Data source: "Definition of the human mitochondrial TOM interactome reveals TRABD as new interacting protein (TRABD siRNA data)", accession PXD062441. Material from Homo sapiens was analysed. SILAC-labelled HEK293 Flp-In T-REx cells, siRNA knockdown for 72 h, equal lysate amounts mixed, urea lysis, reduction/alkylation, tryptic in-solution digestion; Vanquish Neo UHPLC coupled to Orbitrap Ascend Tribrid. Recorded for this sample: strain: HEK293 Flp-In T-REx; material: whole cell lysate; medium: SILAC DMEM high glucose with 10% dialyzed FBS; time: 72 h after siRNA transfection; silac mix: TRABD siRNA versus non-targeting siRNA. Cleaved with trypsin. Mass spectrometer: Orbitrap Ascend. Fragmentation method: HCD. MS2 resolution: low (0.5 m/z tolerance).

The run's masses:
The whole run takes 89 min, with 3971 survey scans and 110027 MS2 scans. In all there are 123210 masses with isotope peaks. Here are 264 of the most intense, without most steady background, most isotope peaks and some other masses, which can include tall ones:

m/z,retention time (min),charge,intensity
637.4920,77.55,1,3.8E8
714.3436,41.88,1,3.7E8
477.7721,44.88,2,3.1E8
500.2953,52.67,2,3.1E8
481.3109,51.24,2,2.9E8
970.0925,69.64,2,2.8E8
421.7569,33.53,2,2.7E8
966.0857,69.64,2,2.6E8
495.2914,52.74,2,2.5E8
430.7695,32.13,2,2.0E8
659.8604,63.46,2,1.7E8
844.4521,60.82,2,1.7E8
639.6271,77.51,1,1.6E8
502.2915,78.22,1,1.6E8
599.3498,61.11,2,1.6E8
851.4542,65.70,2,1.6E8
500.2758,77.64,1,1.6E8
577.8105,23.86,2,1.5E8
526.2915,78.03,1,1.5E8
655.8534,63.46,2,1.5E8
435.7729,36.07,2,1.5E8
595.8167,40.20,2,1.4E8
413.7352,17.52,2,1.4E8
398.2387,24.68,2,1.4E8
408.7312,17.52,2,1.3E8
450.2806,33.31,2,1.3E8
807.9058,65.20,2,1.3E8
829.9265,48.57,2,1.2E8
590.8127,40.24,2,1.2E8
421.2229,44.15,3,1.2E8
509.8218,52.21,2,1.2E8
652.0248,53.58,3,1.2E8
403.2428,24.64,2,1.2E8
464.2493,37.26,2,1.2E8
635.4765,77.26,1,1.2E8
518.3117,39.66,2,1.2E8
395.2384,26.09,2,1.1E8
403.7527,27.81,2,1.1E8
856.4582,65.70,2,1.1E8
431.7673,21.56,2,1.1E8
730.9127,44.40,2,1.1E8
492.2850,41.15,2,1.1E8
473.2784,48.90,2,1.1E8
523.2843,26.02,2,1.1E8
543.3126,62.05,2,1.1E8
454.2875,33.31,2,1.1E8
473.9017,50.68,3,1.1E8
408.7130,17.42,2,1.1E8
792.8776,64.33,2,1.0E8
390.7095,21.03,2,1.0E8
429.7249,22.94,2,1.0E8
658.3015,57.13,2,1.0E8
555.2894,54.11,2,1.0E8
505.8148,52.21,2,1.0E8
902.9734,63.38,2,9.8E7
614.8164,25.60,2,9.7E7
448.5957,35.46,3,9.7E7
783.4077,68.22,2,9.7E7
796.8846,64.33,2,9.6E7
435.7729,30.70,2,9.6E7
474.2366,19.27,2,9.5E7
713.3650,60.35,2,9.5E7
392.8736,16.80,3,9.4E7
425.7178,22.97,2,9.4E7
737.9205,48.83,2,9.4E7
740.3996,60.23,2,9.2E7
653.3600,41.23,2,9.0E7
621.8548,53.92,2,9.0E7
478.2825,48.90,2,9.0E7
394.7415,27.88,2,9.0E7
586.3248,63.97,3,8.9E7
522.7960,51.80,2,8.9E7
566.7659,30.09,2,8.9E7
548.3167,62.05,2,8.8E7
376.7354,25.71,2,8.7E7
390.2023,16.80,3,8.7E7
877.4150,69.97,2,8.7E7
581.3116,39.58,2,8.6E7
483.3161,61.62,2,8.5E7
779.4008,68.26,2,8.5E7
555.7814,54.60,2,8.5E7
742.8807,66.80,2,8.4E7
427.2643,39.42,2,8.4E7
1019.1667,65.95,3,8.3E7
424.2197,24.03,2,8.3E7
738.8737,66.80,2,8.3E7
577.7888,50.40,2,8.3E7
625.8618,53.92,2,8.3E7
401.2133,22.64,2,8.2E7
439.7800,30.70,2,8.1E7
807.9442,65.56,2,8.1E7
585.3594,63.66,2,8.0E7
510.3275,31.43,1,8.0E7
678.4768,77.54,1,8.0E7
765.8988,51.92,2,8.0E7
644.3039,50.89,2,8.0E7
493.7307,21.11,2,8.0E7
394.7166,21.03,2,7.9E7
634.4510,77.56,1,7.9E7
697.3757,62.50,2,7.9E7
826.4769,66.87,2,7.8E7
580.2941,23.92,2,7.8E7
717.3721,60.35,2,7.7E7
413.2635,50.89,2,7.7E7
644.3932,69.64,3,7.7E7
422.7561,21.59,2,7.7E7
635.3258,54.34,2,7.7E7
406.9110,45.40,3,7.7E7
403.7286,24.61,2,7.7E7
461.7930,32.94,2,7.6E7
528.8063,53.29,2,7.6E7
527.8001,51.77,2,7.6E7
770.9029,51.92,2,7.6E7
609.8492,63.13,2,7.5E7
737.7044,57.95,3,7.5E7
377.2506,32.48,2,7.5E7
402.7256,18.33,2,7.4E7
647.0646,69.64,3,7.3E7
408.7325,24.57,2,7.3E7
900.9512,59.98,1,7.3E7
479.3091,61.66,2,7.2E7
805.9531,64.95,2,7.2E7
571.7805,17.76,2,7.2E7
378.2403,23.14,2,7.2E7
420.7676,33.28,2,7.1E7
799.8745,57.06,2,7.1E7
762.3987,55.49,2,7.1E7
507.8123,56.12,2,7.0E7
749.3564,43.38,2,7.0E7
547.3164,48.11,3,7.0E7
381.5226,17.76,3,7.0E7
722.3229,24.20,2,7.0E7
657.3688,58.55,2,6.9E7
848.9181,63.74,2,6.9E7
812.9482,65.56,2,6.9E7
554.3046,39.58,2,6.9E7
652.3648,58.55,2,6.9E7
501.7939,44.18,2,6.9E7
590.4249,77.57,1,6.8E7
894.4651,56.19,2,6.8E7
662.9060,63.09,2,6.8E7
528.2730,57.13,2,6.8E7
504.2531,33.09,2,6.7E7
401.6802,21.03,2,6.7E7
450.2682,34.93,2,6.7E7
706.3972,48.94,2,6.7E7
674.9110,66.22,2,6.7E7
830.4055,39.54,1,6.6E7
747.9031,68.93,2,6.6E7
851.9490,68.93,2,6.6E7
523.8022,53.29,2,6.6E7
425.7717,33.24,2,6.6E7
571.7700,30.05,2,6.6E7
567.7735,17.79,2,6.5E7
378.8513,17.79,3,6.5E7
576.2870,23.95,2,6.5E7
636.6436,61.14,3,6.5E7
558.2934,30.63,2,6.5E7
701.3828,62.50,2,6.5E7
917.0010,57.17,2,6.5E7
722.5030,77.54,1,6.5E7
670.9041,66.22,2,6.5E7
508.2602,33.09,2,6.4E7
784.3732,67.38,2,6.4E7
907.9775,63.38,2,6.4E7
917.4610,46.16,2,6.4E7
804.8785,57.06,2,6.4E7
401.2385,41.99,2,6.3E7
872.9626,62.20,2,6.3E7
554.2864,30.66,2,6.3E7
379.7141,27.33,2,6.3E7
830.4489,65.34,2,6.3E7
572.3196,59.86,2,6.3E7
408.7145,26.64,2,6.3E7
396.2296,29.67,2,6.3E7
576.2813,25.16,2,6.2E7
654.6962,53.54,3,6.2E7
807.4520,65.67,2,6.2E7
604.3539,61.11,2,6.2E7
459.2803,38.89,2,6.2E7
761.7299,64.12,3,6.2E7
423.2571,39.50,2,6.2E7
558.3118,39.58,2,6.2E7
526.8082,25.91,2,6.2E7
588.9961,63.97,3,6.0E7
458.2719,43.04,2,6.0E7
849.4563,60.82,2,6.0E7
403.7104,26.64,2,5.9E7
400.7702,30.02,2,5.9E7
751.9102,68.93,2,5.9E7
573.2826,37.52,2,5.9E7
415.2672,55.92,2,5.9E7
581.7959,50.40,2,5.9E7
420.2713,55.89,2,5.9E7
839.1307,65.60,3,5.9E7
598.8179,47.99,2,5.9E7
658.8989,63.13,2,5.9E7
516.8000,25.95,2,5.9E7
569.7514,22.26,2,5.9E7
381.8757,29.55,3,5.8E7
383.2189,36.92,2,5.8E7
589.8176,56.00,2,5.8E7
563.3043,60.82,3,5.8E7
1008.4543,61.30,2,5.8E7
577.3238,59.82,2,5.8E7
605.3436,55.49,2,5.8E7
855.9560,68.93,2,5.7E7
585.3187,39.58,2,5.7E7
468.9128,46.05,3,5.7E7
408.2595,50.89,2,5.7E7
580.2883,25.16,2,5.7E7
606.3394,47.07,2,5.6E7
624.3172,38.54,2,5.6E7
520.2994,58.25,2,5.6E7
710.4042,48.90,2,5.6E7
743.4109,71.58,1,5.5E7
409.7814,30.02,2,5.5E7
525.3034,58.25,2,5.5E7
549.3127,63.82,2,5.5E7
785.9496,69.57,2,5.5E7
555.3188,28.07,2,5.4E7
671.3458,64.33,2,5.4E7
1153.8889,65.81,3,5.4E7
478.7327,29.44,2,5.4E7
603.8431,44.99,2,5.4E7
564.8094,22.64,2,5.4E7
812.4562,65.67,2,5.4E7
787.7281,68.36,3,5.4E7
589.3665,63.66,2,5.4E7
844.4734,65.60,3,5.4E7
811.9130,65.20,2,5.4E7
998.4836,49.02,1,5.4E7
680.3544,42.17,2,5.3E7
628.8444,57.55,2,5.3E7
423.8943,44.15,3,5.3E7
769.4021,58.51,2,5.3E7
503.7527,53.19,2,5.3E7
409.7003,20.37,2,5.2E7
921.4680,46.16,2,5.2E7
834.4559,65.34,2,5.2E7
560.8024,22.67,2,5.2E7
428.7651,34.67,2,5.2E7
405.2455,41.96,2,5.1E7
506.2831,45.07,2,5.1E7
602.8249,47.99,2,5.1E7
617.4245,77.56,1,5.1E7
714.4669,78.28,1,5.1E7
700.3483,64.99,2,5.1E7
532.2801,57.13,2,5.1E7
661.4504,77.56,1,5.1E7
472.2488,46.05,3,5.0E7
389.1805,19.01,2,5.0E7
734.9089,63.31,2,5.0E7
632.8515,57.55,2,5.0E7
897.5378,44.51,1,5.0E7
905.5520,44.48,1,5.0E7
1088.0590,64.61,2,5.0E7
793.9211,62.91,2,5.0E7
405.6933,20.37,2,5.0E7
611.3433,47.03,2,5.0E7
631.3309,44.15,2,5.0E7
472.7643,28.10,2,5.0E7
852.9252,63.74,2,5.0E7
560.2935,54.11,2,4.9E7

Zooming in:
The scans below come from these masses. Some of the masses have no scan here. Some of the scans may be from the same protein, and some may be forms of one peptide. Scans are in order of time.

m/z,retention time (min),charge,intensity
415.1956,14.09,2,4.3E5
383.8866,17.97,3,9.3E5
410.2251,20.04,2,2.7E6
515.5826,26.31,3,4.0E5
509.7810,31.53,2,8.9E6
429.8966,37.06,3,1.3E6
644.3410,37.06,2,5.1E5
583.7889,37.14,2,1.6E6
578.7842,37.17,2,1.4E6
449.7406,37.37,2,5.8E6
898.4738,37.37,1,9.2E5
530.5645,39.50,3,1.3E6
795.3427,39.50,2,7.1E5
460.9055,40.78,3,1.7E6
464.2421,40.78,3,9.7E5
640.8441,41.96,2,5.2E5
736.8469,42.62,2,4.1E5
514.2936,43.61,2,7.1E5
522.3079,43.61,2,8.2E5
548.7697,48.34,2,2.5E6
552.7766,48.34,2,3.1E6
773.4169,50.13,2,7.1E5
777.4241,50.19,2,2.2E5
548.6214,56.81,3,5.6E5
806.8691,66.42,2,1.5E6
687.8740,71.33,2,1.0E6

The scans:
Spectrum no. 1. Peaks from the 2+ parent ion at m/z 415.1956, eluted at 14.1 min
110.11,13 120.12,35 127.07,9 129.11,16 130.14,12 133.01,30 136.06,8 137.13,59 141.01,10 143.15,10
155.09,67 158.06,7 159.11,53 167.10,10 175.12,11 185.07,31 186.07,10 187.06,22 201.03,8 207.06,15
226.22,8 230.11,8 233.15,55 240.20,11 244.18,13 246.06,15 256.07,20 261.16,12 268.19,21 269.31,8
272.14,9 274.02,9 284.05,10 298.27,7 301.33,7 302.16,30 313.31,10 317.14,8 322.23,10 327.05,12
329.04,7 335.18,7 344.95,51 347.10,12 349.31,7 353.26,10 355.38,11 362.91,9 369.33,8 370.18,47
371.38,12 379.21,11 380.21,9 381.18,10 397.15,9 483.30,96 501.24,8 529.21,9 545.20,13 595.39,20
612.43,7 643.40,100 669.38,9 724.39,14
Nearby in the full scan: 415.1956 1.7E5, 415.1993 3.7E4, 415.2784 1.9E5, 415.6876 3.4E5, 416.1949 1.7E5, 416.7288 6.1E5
Peak annotations:
- y1, 185.07
- y2, 256.07
- y3, 370.18
- y4, 483.30
- y5, 643.40
- y5++, 322.23
- b2, 187.06
- b3, 347.10
- y1-H2O, 167.10
- b3-H2O, 329.04
- a2, 159.11
Call: DAC[+57.0215]LNAR[+10.0083]
Certainty: firm

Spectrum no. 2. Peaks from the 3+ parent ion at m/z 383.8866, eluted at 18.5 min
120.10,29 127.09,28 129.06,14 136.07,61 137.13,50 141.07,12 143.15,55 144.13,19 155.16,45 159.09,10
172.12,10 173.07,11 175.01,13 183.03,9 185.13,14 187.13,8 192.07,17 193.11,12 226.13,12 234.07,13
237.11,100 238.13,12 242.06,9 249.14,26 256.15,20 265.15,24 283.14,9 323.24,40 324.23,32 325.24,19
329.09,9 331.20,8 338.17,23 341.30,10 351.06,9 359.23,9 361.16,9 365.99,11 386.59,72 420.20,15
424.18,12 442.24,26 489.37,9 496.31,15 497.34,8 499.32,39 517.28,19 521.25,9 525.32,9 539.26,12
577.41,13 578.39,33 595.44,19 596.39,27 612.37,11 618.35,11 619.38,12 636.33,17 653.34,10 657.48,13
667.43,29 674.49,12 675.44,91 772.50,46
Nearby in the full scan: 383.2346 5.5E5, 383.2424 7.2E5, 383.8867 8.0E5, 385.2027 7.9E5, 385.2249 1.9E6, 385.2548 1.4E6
Peak annotations:
- y1, 155.16
- y2, 256.15
- y4, 442.24
- y5, 578.39
- y6, 675.44
- y6++, 338.17
- y7, 772.50
- y7++, 386.59
- b2, 265.15
- a2, 237.11
- imm(Y), 136.07
Call: TYIPPK[+8.0142]GETK[+8.0142]
Certainty: firm

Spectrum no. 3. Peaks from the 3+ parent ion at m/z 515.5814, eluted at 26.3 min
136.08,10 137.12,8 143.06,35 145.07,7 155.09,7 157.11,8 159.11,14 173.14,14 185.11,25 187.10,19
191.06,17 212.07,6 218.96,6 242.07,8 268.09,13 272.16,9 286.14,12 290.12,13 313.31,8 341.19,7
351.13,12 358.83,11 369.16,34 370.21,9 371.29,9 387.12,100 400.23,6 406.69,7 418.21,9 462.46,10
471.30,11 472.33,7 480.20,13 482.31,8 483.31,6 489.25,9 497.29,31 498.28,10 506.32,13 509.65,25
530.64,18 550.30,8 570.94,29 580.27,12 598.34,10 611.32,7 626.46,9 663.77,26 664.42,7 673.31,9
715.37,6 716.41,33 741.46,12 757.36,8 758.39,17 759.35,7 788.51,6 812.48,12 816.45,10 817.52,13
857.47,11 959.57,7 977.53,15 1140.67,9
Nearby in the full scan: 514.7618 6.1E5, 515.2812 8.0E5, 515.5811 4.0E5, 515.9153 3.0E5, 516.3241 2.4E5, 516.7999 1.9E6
Peak annotations:
- y1, 185.11
- y2, 272.16
- y3, 369.16
- y6, 716.41
- y6++, 358.83
- y7, 817.52
- y8, 977.53
- y8++, 489.25
- y9, 1140.67
- y9++, 570.94
- y11++, 663.77
- b2, 218.96
- y3-H2O, 351.13
- y7-H2O++, 400.23
- y8-H2O, 959.57
- y10-H2O++, 611.32
- b4-H2O, 387.12
- b5-H2O, 550.30
- a2, 191.06
- precursor-H2O+++, 509.65
- imm(Y), 136.08
- y3 isotope, 370.21
Call: SMSVYC[+57.0215]TPNK[+8.0142]PSR[+10.0083]
Certainty: firm

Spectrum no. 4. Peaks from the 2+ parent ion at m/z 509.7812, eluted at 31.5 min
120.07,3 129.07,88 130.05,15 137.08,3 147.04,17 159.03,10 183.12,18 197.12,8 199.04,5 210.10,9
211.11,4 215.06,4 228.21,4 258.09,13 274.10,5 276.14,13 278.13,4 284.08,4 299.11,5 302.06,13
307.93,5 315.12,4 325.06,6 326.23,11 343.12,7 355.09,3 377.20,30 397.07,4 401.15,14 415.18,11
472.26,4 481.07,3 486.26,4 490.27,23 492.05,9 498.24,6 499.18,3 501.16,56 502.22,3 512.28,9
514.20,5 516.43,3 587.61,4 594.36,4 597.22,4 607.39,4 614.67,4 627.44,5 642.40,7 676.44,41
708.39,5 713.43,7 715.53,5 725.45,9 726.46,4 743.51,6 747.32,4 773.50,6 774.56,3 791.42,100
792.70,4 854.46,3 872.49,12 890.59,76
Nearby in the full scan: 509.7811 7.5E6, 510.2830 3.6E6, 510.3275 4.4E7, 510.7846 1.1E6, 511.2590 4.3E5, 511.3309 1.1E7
Peak annotations:
- y1, 147.04
- y2, 276.14
- y3, 377.20
- y4, 490.27
- y5, 676.44
- y6, 791.42
- y7, 890.59
- b2, 228.21
- b3, 343.12
- b5, 642.40
- b6, 743.51
- b7, 872.49
- y1-H2O, 129.07
- y2-H2O, 258.09
- y4-H2O, 472.26
- b2-H2O, 210.10
- b3-NH3, 326.23
- b4-NH3, 512.28
- b6-H2O, 725.45
- b7-H2O, 854.46
- a3, 315.12
- precursor-H2O++, 501.16
- imm(W), 159.03
Call: KVDWLTEK
Certainty: firm

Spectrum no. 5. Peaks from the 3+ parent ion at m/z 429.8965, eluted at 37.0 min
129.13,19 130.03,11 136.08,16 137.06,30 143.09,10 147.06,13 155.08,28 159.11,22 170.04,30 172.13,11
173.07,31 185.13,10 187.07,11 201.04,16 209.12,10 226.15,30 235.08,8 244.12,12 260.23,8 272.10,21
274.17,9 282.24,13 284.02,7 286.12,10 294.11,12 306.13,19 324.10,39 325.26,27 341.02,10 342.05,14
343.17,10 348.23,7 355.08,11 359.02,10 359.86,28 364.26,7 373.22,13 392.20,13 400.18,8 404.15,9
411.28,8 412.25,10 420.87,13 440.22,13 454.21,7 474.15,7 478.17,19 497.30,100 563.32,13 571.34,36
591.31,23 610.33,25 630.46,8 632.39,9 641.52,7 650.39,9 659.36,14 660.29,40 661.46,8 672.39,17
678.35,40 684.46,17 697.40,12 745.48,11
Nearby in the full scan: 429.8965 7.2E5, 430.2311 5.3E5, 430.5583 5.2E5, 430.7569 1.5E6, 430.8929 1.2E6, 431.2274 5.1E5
Peak annotations:
- y1, 155.08
- y2, 226.15
- y3, 325.26
- y4, 440.22
- y5, 497.30
- y6, 610.33
- y7, 697.40
- b2, 187.07
- b3, 324.10
- b5, 478.17
- b6, 591.31
- b7, 678.35
- y1-H2O, 137.06
- y2-NH3, 209.12
- b7-H2O, 660.29
- b3-H2O or y6++, 306.13
- b7-H2O isotope, 661.46
Call: GEHPGLSIGDVAK[+8.0142]
Certainty: firm

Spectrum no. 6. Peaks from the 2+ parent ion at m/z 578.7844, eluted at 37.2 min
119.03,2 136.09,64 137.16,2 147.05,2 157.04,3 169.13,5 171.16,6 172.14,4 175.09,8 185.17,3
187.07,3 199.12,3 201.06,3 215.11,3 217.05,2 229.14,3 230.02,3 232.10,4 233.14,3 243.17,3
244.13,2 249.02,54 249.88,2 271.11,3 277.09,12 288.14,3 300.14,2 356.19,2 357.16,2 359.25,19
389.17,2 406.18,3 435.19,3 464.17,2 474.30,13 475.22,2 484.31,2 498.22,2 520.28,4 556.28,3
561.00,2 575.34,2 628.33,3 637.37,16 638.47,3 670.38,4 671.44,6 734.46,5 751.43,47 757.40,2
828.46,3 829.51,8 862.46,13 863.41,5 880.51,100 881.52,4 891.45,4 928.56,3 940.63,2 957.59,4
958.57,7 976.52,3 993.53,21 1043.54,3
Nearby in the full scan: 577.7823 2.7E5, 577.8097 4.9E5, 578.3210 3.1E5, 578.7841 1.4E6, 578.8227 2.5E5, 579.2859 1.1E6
Peak annotations:
- y1, 175.09
- y2, 288.14
- y3, 359.25
- y4, 474.30
- y5, 637.37
- y6, 751.43
- y7, 880.51
- y8, 993.53
- b2, 277.09
- b3, 406.18
- b4, 520.28
- y6-NH3, 734.46
- y7-H2O, 862.46
- y8-NH3, 976.52
- a2, 249.02
- y4 isotope, 475.22
- y5 isotope, 638.47
- y7 isotope, 881.52
Call: YLENYDAIR
Certainty: firm

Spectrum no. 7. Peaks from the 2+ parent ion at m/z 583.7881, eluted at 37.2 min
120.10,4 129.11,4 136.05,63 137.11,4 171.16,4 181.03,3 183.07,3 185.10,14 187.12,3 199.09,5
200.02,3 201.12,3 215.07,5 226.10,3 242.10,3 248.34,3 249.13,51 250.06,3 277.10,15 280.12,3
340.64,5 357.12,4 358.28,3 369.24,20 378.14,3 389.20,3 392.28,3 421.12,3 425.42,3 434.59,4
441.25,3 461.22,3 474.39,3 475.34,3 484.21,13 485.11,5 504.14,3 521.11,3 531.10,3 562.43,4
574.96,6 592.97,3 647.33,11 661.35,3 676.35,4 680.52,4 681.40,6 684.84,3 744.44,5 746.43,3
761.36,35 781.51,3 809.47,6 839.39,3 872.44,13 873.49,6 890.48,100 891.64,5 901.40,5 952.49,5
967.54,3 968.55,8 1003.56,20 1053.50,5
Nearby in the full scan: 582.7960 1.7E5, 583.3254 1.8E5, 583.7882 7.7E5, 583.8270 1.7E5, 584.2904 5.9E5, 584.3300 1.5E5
Relative to scan 6, this peptide measures about 10.01 Da heavier. Recurring here: that scan's b2. Moved by the same mass: that scan's y1 to 185.10, y3 to 369.24, y4 to 484.21, y5 to 647.33, y6 to 761.36.
Peak annotations:
- y1, 185.10
- y3, 369.24
- y4, 484.21
- y5, 647.33
- y6, 761.36
- y7, 890.48
- y8, 1003.56
- b2, 277.10
- y6-NH3, 744.44
- y7-H2O, 872.44
- a2, 249.13
- a3, 378.14
- y4 isotope, 485.11
- y7-H2O isotope, 873.49
- y7 isotope, 891.64
Call: YLENYDAIR[+10.0083]
Certainty: firm

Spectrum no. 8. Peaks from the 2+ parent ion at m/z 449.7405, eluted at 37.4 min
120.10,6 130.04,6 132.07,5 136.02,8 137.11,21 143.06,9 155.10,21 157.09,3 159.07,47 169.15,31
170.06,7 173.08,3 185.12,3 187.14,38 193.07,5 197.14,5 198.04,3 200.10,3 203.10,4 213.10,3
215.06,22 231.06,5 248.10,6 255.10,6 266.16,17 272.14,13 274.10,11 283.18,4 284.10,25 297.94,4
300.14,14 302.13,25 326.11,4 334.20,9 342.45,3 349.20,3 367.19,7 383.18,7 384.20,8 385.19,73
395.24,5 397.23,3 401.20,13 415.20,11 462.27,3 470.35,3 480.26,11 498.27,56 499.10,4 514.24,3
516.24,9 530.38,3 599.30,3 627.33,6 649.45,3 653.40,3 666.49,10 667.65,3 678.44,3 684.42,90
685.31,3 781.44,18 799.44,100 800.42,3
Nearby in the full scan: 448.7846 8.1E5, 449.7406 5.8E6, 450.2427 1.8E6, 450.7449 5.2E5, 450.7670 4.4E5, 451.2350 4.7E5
Peak annotations:
- y1, 155.10
- y2, 284.10
- y3, 385.19
- y4, 498.27
- y5, 684.42
- y6, 799.44
- b2, 215.06
- b3, 401.20
- b4, 514.24
- y1-H2O, 137.11
- y2-H2O, 266.16
- y3-H2O, 367.19
- y4-H2O, 480.26
- y6-H2O, 781.44
- b2-H2O, 197.14
- b3-H2O, 383.18
- a2, 187.14
- imm(W), 159.07
- y4 isotope, 499.10
- y5 isotope, 685.31
- y6 isotope, 800.42
Call: VDWLTEK[+8.0142]
Certainty: firm

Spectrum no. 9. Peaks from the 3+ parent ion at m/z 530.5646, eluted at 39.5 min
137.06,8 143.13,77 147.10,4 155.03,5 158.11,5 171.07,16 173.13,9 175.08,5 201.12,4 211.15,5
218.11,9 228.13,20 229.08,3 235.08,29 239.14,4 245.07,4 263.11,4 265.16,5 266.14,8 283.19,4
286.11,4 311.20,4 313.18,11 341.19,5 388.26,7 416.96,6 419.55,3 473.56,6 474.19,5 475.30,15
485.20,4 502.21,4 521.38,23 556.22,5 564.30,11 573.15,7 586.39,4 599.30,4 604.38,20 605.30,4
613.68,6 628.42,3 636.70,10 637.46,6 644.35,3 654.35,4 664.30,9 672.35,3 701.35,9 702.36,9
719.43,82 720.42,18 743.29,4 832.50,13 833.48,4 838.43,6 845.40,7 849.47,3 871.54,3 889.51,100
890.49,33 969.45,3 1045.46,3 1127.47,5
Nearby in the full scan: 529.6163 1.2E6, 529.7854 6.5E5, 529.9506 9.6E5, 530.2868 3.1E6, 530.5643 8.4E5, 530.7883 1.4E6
Peak annotations:
- y1, 155.03
- y2, 283.19
- y5, 644.35
- y6, 701.35
- y7, 838.43
- y8, 969.45
- y8++, 485.20
- y10, 1127.47
- y10++, 564.30
- y11++, 613.68
- y12++, 664.30
- b2, 263.11
- b8, 889.51
- b12++, 654.35
- y2-NH3, 266.14
- b2-H2O, 245.07
- a2, 235.08
- b8 isotope, 890.49
Call: DFTVSAMHGDMDQK[+8.0142]
Certainty: firm

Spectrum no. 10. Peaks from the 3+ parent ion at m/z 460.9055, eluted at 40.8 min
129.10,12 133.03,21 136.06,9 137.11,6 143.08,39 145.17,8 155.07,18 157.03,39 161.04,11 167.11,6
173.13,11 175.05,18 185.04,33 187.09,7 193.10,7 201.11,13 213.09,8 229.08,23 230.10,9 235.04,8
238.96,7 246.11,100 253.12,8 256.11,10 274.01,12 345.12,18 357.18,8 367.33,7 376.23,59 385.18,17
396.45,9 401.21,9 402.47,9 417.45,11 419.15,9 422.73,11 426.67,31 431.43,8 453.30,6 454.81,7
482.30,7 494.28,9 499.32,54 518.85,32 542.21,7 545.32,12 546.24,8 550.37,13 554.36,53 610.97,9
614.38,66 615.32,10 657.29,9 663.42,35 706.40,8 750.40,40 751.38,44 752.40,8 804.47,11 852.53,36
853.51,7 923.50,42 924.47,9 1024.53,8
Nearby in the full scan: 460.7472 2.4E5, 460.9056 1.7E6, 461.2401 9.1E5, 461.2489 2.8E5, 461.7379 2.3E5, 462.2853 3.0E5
Peak annotations:
- y1, 175.05
- y3, 385.18
- y3++, 193.10
- y4, 499.32
- y5, 614.38
- y6, 751.38
- y6++, 376.23
- y7, 852.53
- y7++, 426.67
- y8, 923.50
- y9++, 518.85
- y10++, 554.36
- y11++, 610.97
- b2, 274.01
- b3, 345.12
- b3++, 173.13
- y1-H2O, 157.03
- y4-NH3, 482.30
- y8-H2O++, 453.30
- y10-H2O++, 545.32
- b2-H2O, 256.11
- a1, 133.03
- a2, 246.11
- y5 isotope, 615.32
- y6 isotope, 752.40
- y7 isotope, 853.51
- y8 isotope, 924.47
Call: C[+57.0215]LALATHDNPLR
Certainty: firm

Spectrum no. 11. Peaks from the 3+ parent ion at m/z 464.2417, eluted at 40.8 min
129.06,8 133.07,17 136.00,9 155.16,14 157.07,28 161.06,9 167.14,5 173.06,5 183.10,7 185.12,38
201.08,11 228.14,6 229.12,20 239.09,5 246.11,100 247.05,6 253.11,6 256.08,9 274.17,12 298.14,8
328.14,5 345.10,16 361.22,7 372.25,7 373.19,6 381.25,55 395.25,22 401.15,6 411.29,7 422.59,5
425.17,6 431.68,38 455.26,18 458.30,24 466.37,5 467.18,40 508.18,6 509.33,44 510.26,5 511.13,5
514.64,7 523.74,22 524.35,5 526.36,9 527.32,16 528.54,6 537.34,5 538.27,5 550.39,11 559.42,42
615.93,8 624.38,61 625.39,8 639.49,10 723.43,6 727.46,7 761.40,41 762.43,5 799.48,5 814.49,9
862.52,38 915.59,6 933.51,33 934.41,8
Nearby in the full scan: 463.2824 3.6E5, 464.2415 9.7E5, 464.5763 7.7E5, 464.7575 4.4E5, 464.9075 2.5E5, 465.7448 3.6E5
Against scan 10, this peptide measures about 10.01 Da heavier. Recurring here: scan 10's b2 and b3. Shifted by that mass: scan 10's y1 to 185.12, y3 to 395.25, y4 to 509.33, y5 to 624.38, y6 to 761.40.
Peak annotations:
- y1, 185.12
- y2, 298.14
- y3, 395.25
- y4, 509.33
- y5, 624.38
- y6, 761.40
- y6++, 381.25
- y7, 862.52
- y7++, 431.68
- y8, 933.51
- y8++, 467.18
- y9++, 523.74
- y10++, 559.42
- y11++, 615.93
- b2, 274.17
- b3, 345.10
- b4, 458.30
- y1-H2O, 167.14
- y6-H2O++, 372.25
- y10-H2O++, 550.39
- b2-H2O, 256.08
- a1, 133.07
- a2, 246.11
- y4 isotope, 510.26
- y5 isotope, 625.39
- y6 isotope, 762.43
- y8 isotope, 934.41
Call: C[+57.0215]LALATHDNPLR[+10.0083]
Certainty: firm

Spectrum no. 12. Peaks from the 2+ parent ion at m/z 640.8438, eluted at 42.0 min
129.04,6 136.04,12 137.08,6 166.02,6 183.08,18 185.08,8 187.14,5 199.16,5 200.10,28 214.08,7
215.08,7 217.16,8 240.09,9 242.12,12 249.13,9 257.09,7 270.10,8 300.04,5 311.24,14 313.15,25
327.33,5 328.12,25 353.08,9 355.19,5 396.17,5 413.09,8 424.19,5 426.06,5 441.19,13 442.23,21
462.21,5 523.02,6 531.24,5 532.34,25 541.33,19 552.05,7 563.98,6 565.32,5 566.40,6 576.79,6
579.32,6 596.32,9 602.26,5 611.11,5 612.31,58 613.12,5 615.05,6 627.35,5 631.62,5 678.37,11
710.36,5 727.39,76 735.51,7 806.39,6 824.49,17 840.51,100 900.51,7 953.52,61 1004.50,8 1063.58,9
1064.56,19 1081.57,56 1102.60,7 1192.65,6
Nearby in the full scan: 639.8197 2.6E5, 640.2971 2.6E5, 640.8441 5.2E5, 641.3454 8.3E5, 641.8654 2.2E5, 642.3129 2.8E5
Peak annotations:
- y1, 185.08
- y2, 313.15
- y3, 442.23
- y4, 541.33
- y5, 612.31
- y6, 727.39
- y7, 840.51
- y8, 953.52
- y9, 1081.57
- b2, 200.10
- b3, 328.12
- b4, 441.19
- y6-NH3, 710.36
- y9-H2O, 1063.58
- y9-NH3, 1064.56
- y9-H2O++, 532.34
- y10-NH3, 1192.65
- y10-H2O++, 596.32
- b2-NH3, 183.08
- b3-NH3, 311.24
- y5 isotope, 613.12
Call: AQQLLDAVEQR[+10.0083]
Certainty: firm

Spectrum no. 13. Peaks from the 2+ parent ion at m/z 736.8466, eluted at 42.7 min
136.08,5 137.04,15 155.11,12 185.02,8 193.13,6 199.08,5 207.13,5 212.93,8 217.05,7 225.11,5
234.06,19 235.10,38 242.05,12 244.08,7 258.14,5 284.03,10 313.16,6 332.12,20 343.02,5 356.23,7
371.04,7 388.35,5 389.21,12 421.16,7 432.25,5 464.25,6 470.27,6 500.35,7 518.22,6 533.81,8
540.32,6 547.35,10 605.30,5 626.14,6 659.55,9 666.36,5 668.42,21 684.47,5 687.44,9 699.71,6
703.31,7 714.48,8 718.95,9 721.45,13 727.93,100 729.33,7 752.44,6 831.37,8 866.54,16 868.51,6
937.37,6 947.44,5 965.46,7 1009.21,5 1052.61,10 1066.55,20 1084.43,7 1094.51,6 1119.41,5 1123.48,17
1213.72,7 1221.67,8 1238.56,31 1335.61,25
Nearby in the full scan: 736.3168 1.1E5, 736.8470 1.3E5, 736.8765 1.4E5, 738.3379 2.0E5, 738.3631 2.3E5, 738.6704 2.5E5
Peak annotations:
- y1, 155.11
- y2, 242.05
- y3, 389.21
- y4, 518.22
- y5, 605.30
- y6, 752.44
- y7, 866.54
- y8, 965.46
- y9, 1052.61
- y10, 1123.48
- y11, 1238.56
- y12, 1335.61
- y12++, 668.42
- b2, 235.10
- b4, 421.16
- b7, 721.45
- b8, 868.51
- b10, 1084.43
- y1-H2O, 137.04
- y2-NH3, 225.11
- y8-H2O, 947.44
- b2-H2O, 217.05
- b3-H2O, 332.12
- b7-H2O, 703.31
- b9-H2O, 937.37
- b10-H2O, 1066.55
- a2, 207.13
- precursor-H2O++, 727.93
Call: HPDASVNFSEFSK[+8.0142]
Certainty: firm

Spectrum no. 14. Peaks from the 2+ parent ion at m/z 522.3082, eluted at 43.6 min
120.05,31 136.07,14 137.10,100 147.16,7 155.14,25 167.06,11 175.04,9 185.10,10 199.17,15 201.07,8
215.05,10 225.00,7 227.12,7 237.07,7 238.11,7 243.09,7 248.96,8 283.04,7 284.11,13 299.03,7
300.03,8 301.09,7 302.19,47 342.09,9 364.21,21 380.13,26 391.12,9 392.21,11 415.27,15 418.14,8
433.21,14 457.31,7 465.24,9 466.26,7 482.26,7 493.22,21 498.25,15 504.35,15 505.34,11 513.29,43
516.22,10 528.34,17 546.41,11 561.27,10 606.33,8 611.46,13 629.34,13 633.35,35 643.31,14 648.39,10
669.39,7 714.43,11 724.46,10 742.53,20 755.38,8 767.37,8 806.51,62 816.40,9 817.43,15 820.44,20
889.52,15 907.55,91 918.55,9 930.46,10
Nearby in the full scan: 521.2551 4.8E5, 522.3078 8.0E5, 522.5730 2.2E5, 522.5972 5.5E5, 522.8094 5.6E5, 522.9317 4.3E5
Peak annotations:
- y1, 155.14
- y2, 302.19
- y3, 415.27
- y4, 528.34
- y5, 643.31
- y6, 806.51
- y7, 907.55
- b4, 516.22
- b5, 629.34
- b6, 742.53
- b7, 889.52
- y1-H2O, 137.10
- y2-H2O, 284.11
- b4-H2O, 498.25
- b6-H2O, 724.46
- a6, 714.43
- precursor-H2O++, 513.29
- imm(F), 120.05
- imm(Y), 136.07
Call: K[+8.0142]TYDLLFK[+8.0142]
Certainty: firm

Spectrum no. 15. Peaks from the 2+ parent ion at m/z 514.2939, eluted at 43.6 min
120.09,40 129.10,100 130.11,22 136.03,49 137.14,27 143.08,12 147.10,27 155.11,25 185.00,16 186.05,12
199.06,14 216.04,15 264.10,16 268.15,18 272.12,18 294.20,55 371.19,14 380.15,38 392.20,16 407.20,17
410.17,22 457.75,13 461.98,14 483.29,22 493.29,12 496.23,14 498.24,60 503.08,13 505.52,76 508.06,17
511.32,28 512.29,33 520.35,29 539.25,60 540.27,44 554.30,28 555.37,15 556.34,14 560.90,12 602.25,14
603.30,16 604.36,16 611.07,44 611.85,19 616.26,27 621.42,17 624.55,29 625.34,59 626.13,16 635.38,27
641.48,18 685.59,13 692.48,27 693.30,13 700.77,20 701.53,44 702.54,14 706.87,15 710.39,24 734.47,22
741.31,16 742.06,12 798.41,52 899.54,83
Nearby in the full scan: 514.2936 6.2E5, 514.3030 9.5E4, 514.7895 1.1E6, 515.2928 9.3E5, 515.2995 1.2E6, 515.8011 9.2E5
Peak annotations:
- y1, 147.10
- y2, 294.20
- y3, 407.20
- y4, 520.35
- y5, 635.38
- y6, 798.41
- y7, 899.54
- b5, 621.42
- b6, 734.47
- y1-H2O, 129.10
- b5-H2O, 603.30
- precursor-H2O++, 505.52
- imm(F), 120.09
- imm(Y), 136.03
Call: KTYDLLFK
Certainty: firm

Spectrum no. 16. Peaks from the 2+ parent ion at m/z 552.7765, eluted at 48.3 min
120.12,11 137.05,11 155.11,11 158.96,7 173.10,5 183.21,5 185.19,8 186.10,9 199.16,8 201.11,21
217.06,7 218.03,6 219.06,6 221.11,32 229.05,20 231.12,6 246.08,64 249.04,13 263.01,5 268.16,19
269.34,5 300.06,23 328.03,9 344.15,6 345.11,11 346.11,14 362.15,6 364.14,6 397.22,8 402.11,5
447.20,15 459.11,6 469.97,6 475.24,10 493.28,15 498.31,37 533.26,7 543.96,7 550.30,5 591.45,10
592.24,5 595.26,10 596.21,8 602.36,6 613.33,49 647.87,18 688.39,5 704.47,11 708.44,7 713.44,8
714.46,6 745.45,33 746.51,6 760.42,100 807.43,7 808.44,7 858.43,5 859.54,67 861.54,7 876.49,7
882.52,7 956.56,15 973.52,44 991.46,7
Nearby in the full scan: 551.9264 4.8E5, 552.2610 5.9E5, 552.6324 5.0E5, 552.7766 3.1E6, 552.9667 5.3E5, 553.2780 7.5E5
Peak annotations:
- y1, 155.11
- y2, 268.16
- y3, 397.22
- y4, 498.31
- y5, 613.33
- y6, 760.42
- y7, 859.54
- y8, 973.52
- b2, 246.08
- b3, 345.11
- b6, 708.44
- y1-H2O, 137.05
- y5-H2O, 595.26
- y8-NH3, 956.56
- b2-NH3, 229.05
- b3-NH3, 328.03
- b4-NH3, 475.24
- precursor-H2O++, 543.96
- imm(F), 120.12
Call: MNVFDTELK[+8.0142]
Certainty: firm

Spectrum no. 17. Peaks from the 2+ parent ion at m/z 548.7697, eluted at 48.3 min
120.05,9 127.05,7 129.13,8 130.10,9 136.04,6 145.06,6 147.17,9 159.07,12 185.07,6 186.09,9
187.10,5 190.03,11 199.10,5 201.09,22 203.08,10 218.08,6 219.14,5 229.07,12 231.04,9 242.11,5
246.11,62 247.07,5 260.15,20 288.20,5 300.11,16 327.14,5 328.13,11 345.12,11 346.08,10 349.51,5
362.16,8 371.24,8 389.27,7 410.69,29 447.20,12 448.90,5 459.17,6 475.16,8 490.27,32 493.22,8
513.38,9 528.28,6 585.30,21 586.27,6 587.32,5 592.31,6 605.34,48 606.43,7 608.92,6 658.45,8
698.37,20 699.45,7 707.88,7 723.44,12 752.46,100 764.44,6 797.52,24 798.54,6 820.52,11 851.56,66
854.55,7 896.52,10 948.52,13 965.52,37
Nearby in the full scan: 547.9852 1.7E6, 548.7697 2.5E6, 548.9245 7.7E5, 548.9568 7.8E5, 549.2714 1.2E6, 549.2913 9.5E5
Compared with scan 16, the neutral mass is about 8.01 Da lighter. Shared peaks include that scan's b2 and b3. Moved by the same mass: scan 16's y1 to 147.17, y2 to 260.15, y3 to 389.27, y4 to 490.27, y5 to 605.34.
Peak annotations:
- y1, 147.17
- y2, 260.15
- y3, 389.27
- y4, 490.27
- y5, 605.34
- y6, 752.46
- y7, 851.56
- y8, 965.52
- b2, 246.11
- b3, 345.12
- y1-H2O, 129.13
- y1-NH3, 130.10
- y2-H2O, 242.11
- y3-H2O, 371.24
- y8-NH3, 948.52
- b2-NH3, 229.07
- b3-H2O, 327.14
- b3-NH3, 328.13
- b4-NH3, 475.16
- a2, 218.08
- imm(F), 120.05
- y5 isotope, 606.43
Call: MNVFDTELK
Certainty: firm

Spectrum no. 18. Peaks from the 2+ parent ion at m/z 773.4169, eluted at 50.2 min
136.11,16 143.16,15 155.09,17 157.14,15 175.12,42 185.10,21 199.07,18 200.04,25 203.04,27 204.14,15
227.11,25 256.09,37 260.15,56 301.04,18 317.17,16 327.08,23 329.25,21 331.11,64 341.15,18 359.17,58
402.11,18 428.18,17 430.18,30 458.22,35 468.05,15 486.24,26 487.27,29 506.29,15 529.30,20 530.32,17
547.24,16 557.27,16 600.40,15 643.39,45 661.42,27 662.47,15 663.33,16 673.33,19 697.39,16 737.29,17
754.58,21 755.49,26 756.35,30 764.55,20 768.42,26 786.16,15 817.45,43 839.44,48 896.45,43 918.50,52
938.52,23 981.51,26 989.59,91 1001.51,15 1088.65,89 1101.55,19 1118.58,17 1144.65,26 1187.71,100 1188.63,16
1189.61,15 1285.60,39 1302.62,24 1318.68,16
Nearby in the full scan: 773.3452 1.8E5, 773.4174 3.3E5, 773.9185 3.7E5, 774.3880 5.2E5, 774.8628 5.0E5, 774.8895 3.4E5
Peak annotations:
- y2, 204.14
- y3, 317.17
- y5, 547.24
- y6, 661.42
- y8, 817.45
- y9, 918.50
- y10, 989.59
- y11, 1088.65
- y12, 1187.71
- b2, 203.04
- b3, 260.15
- b4, 359.17
- b5, 458.22
- b6, 557.27
- b2-H2O, 185.10
- b4-H2O, 341.15
- b9-H2O, 768.42
- b11-H2O, 981.51
- a2, 175.12
- a5, 430.18
- a7, 600.40
- a6 or y5-H2O, 529.30
- precursor-H2O++, 764.55
- y6 isotope, 662.47
- y12 isotope, 1188.63
Call: AMGVVVATGVNTEIGK
Certainty: firm

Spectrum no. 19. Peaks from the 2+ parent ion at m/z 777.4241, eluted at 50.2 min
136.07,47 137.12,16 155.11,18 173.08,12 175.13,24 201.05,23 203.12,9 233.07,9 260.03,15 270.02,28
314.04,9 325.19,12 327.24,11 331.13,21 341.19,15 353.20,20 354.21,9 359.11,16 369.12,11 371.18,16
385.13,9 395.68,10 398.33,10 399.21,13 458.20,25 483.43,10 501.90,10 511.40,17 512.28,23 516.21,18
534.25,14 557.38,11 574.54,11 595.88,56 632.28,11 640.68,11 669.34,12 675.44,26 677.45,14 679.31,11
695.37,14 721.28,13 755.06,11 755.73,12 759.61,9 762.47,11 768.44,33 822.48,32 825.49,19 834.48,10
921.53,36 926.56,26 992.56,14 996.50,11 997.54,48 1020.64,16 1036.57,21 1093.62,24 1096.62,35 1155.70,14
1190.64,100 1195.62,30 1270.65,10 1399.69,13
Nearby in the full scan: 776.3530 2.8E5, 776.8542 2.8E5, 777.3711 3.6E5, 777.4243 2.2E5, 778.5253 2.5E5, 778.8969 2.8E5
Compared with scan 18, the neutral mass is about 8.01 Da heavier. The peaks in common include scan 18's b2, b3, b4, b5 and b6. Moved by the same mass: that scan's y3 to 325.19, y6 to 669.34, y8 to 825.49, y9 to 926.56, y10 to 997.54.
Peak annotations:
- y1, 155.11
- y3, 325.19
- y6, 669.34
- y8, 825.49
- y9, 926.56
- y10, 997.54
- y11, 1096.62
- y12, 1195.62
- b2, 203.12
- b3, 260.03
- b4, 359.11
- b5, 458.20
- b6, 557.38
- b15, 1399.69
- b4-H2O, 341.19
- a2, 175.13
- a4, 331.13
Call: AMGVVVATGVNTEIGK[+8.0142]
Certainty: firm

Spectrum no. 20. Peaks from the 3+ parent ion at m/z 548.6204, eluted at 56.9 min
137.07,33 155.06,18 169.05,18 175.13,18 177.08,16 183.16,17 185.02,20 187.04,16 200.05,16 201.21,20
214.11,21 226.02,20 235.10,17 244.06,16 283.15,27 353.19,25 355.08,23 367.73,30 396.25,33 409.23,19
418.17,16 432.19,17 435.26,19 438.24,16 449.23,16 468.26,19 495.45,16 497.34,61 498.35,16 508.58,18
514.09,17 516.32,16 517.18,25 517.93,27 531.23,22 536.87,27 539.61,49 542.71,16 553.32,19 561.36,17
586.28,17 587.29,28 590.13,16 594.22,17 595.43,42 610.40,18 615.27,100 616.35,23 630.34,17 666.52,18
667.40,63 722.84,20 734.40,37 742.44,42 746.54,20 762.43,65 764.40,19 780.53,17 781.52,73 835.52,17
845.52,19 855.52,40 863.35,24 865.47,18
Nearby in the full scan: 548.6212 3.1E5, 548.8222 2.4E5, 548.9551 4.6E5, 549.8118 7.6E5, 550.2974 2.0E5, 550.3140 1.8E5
Peak annotations:
- y1, 155.06
- y3, 283.15
- y4, 396.25
- y5, 497.34
- y6, 610.40
- y7, 667.40
- y8, 781.52
- b4, 468.26
- b5, 615.27
- b6, 762.43
- b7, 863.35
- b7++, 432.19
- b9++, 517.93
- y1-H2O, 137.07
- a5, 587.29
- precursor-H2O+++, 542.71
- y5 isotope, 498.35
- b5 isotope, 616.35
Call: DR[+10.0083]EGFFTNGLTLGAK[+8.0142]
Certainty: firm

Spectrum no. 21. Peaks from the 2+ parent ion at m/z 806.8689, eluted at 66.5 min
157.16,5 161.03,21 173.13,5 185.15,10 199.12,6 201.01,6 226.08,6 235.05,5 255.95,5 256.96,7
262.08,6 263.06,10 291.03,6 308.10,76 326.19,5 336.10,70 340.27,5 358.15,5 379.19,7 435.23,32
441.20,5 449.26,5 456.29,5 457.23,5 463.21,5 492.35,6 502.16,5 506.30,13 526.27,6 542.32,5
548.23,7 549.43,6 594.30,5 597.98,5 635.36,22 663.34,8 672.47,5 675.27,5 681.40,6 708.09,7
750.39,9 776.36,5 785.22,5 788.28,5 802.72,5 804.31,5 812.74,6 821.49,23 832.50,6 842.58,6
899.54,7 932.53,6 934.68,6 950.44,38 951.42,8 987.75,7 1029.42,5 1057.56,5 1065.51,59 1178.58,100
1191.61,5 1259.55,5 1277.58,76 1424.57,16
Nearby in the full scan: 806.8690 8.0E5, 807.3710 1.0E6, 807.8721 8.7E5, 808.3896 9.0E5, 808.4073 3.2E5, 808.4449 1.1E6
Peak annotations:
- y2, 262.08
- y4, 506.30
- y5, 635.36
- y6, 750.39
- y7, 821.49
- y8, 950.44
- y9, 1065.51
- y10, 1178.58
- y11, 1277.58
- y12, 1424.57
- b2, 336.10
- b3, 435.23
- b4, 548.23
- b5, 663.34
- y1-H2O, 157.16
- y3-NH3, 358.15
- y7-NH3, 804.31
- y8-H2O, 932.53
- y11-H2O, 1259.55
- a1, 161.03
- a2, 308.10
- y8 isotope, 951.42
Call: [+57.0215]-MFVLDEADEMLSR
Certainty: fair
Lower-ranked matches: M[+57.0215]FVLDEADEMLSR - speculative
The peaks do not settle the modification site.

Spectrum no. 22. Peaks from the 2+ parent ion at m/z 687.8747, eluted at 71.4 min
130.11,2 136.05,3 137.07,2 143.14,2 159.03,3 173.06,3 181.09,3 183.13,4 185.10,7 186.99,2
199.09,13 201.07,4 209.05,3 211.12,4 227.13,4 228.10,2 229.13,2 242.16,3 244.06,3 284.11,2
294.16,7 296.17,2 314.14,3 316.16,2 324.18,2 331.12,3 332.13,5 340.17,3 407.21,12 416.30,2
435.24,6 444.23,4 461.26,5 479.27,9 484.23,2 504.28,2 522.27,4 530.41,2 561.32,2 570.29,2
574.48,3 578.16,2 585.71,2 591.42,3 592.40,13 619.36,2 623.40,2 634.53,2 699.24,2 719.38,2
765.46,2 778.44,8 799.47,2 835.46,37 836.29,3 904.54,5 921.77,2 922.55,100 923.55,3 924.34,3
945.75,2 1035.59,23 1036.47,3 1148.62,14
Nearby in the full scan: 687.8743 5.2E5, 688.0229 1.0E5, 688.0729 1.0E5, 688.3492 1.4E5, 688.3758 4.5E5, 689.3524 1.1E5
Peak annotations:
- y1, 185.10
- y2, 332.13
- y3, 479.27
- y4, 592.40
- y5, 778.44
- y6, 835.46
- y7, 922.55
- y8, 1035.59
- y9, 1148.62
- b2, 227.13
- b3, 340.17
- y2-H2O, 314.14
- y3-H2O, 461.26
- y7-H2O, 904.54
- b2-H2O, 209.05
- b4-H2O, 435.24
- b5-H2O, 522.27
- b7-H2O, 765.46
- a2, 199.09
- imm(W), 159.03
- y6 isotope, 836.29
- y7 isotope, 923.55
- y8 isotope, 1036.47
Call: EPLISGWLFFR[+10.0083]
Certainty: firm

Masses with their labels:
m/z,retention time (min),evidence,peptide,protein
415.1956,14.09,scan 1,DAC[+57.0215]LNAR[+10.0083],ATP2A2
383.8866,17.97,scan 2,TYIPPK[+8.0142]GETK[+8.0142],HMGB1 (or a close relative)
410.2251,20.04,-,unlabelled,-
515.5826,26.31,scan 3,SMSVYC[+57.0215]TPNK[+8.0142]PSR[+10.0083],ATP2A2
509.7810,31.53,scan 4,KVDWLTEK,EIF4A1 (or a close relative)
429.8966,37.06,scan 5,GEHPGLSIGDVAK[+8.0142],HMGB1 (or a close relative)
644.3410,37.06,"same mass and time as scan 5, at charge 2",GEHPGLSIGDVAK[+8.0142],HMGB1 (or a close relative)
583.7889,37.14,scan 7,YLENYDAIR[+10.0083],UCHL3
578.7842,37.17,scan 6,YLENYDAIR,UCHL3
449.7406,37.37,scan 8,VDWLTEK[+8.0142],EIF4A1 (or a close relative)
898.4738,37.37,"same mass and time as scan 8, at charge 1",VDWLTEK[+8.0142],EIF4A1 (or a close relative)
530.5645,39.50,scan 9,DFTVSAMHGDMDQK[+8.0142],EIF4A1
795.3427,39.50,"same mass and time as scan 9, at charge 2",DFTVSAMHGDMDQK[+8.0142],EIF4A1
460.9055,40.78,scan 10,C[+57.0215]LALATHDNPLR,ATP2A2
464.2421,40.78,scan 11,C[+57.0215]LALATHDNPLR[+10.0083],ATP2A2
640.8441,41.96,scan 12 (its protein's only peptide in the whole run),AQQLLDAVEQR[+10.0083],C1orf122 (rests on one peptide)
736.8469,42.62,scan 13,HPDASVNFSEFSK[+8.0142],HMGB1
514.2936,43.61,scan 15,KTYDLLFK,RAB10
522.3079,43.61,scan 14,K[+8.0142]TYDLLFK[+8.0142],RAB10
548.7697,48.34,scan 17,MNVFDTELK,ATP2A2
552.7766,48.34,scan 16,MNVFDTELK[+8.0142],ATP2A2
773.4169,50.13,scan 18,AMGVVVATGVNTEIGK,ATP2A2
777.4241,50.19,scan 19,AMGVVVATGVNTEIGK[+8.0142],ATP2A2
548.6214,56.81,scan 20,DR[+10.0083]EGFFTNGLTLGAK[+8.0142],PFN2
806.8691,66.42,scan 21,[+57.0215]-MFVLDEADEMLSR (site uncertain),EIF4A1 (or a close relative)
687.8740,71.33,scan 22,EPLISGWLFFR[+10.0083],ATP2A2 (or a close relative)

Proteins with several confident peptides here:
- Scans 1, 3, 10, 11, 16, 17, 18, 19 and 22: 6 peptides of Sarcoplasmic/endoplasmic reticulum calcium ATPase 2 (ATP2A2, P16615). These scans cover residues 219-234, 452-460, 493-505, 560-571, 667-673 and 825-835 of its 1042 residues. 1 of the peptides could also come from a close relative.
- Scans 2, 5 and 13: 3 peptides of High mobility group protein B1 (HMGB1, P09429). These scans cover residues 31-43, 77-86 and 115-127 of its 215 residues. 2 of the peptides could also come from a close relative.
- Scans 4, 8, 9 and 21: 4 peptides of Eukaryotic initiation factor 4A-I (EIF4A1, P60842). These scans cover residues 178-190, 284-291 and 296-309 of its 406 residues. 3 of the peptides could also come from a close relative.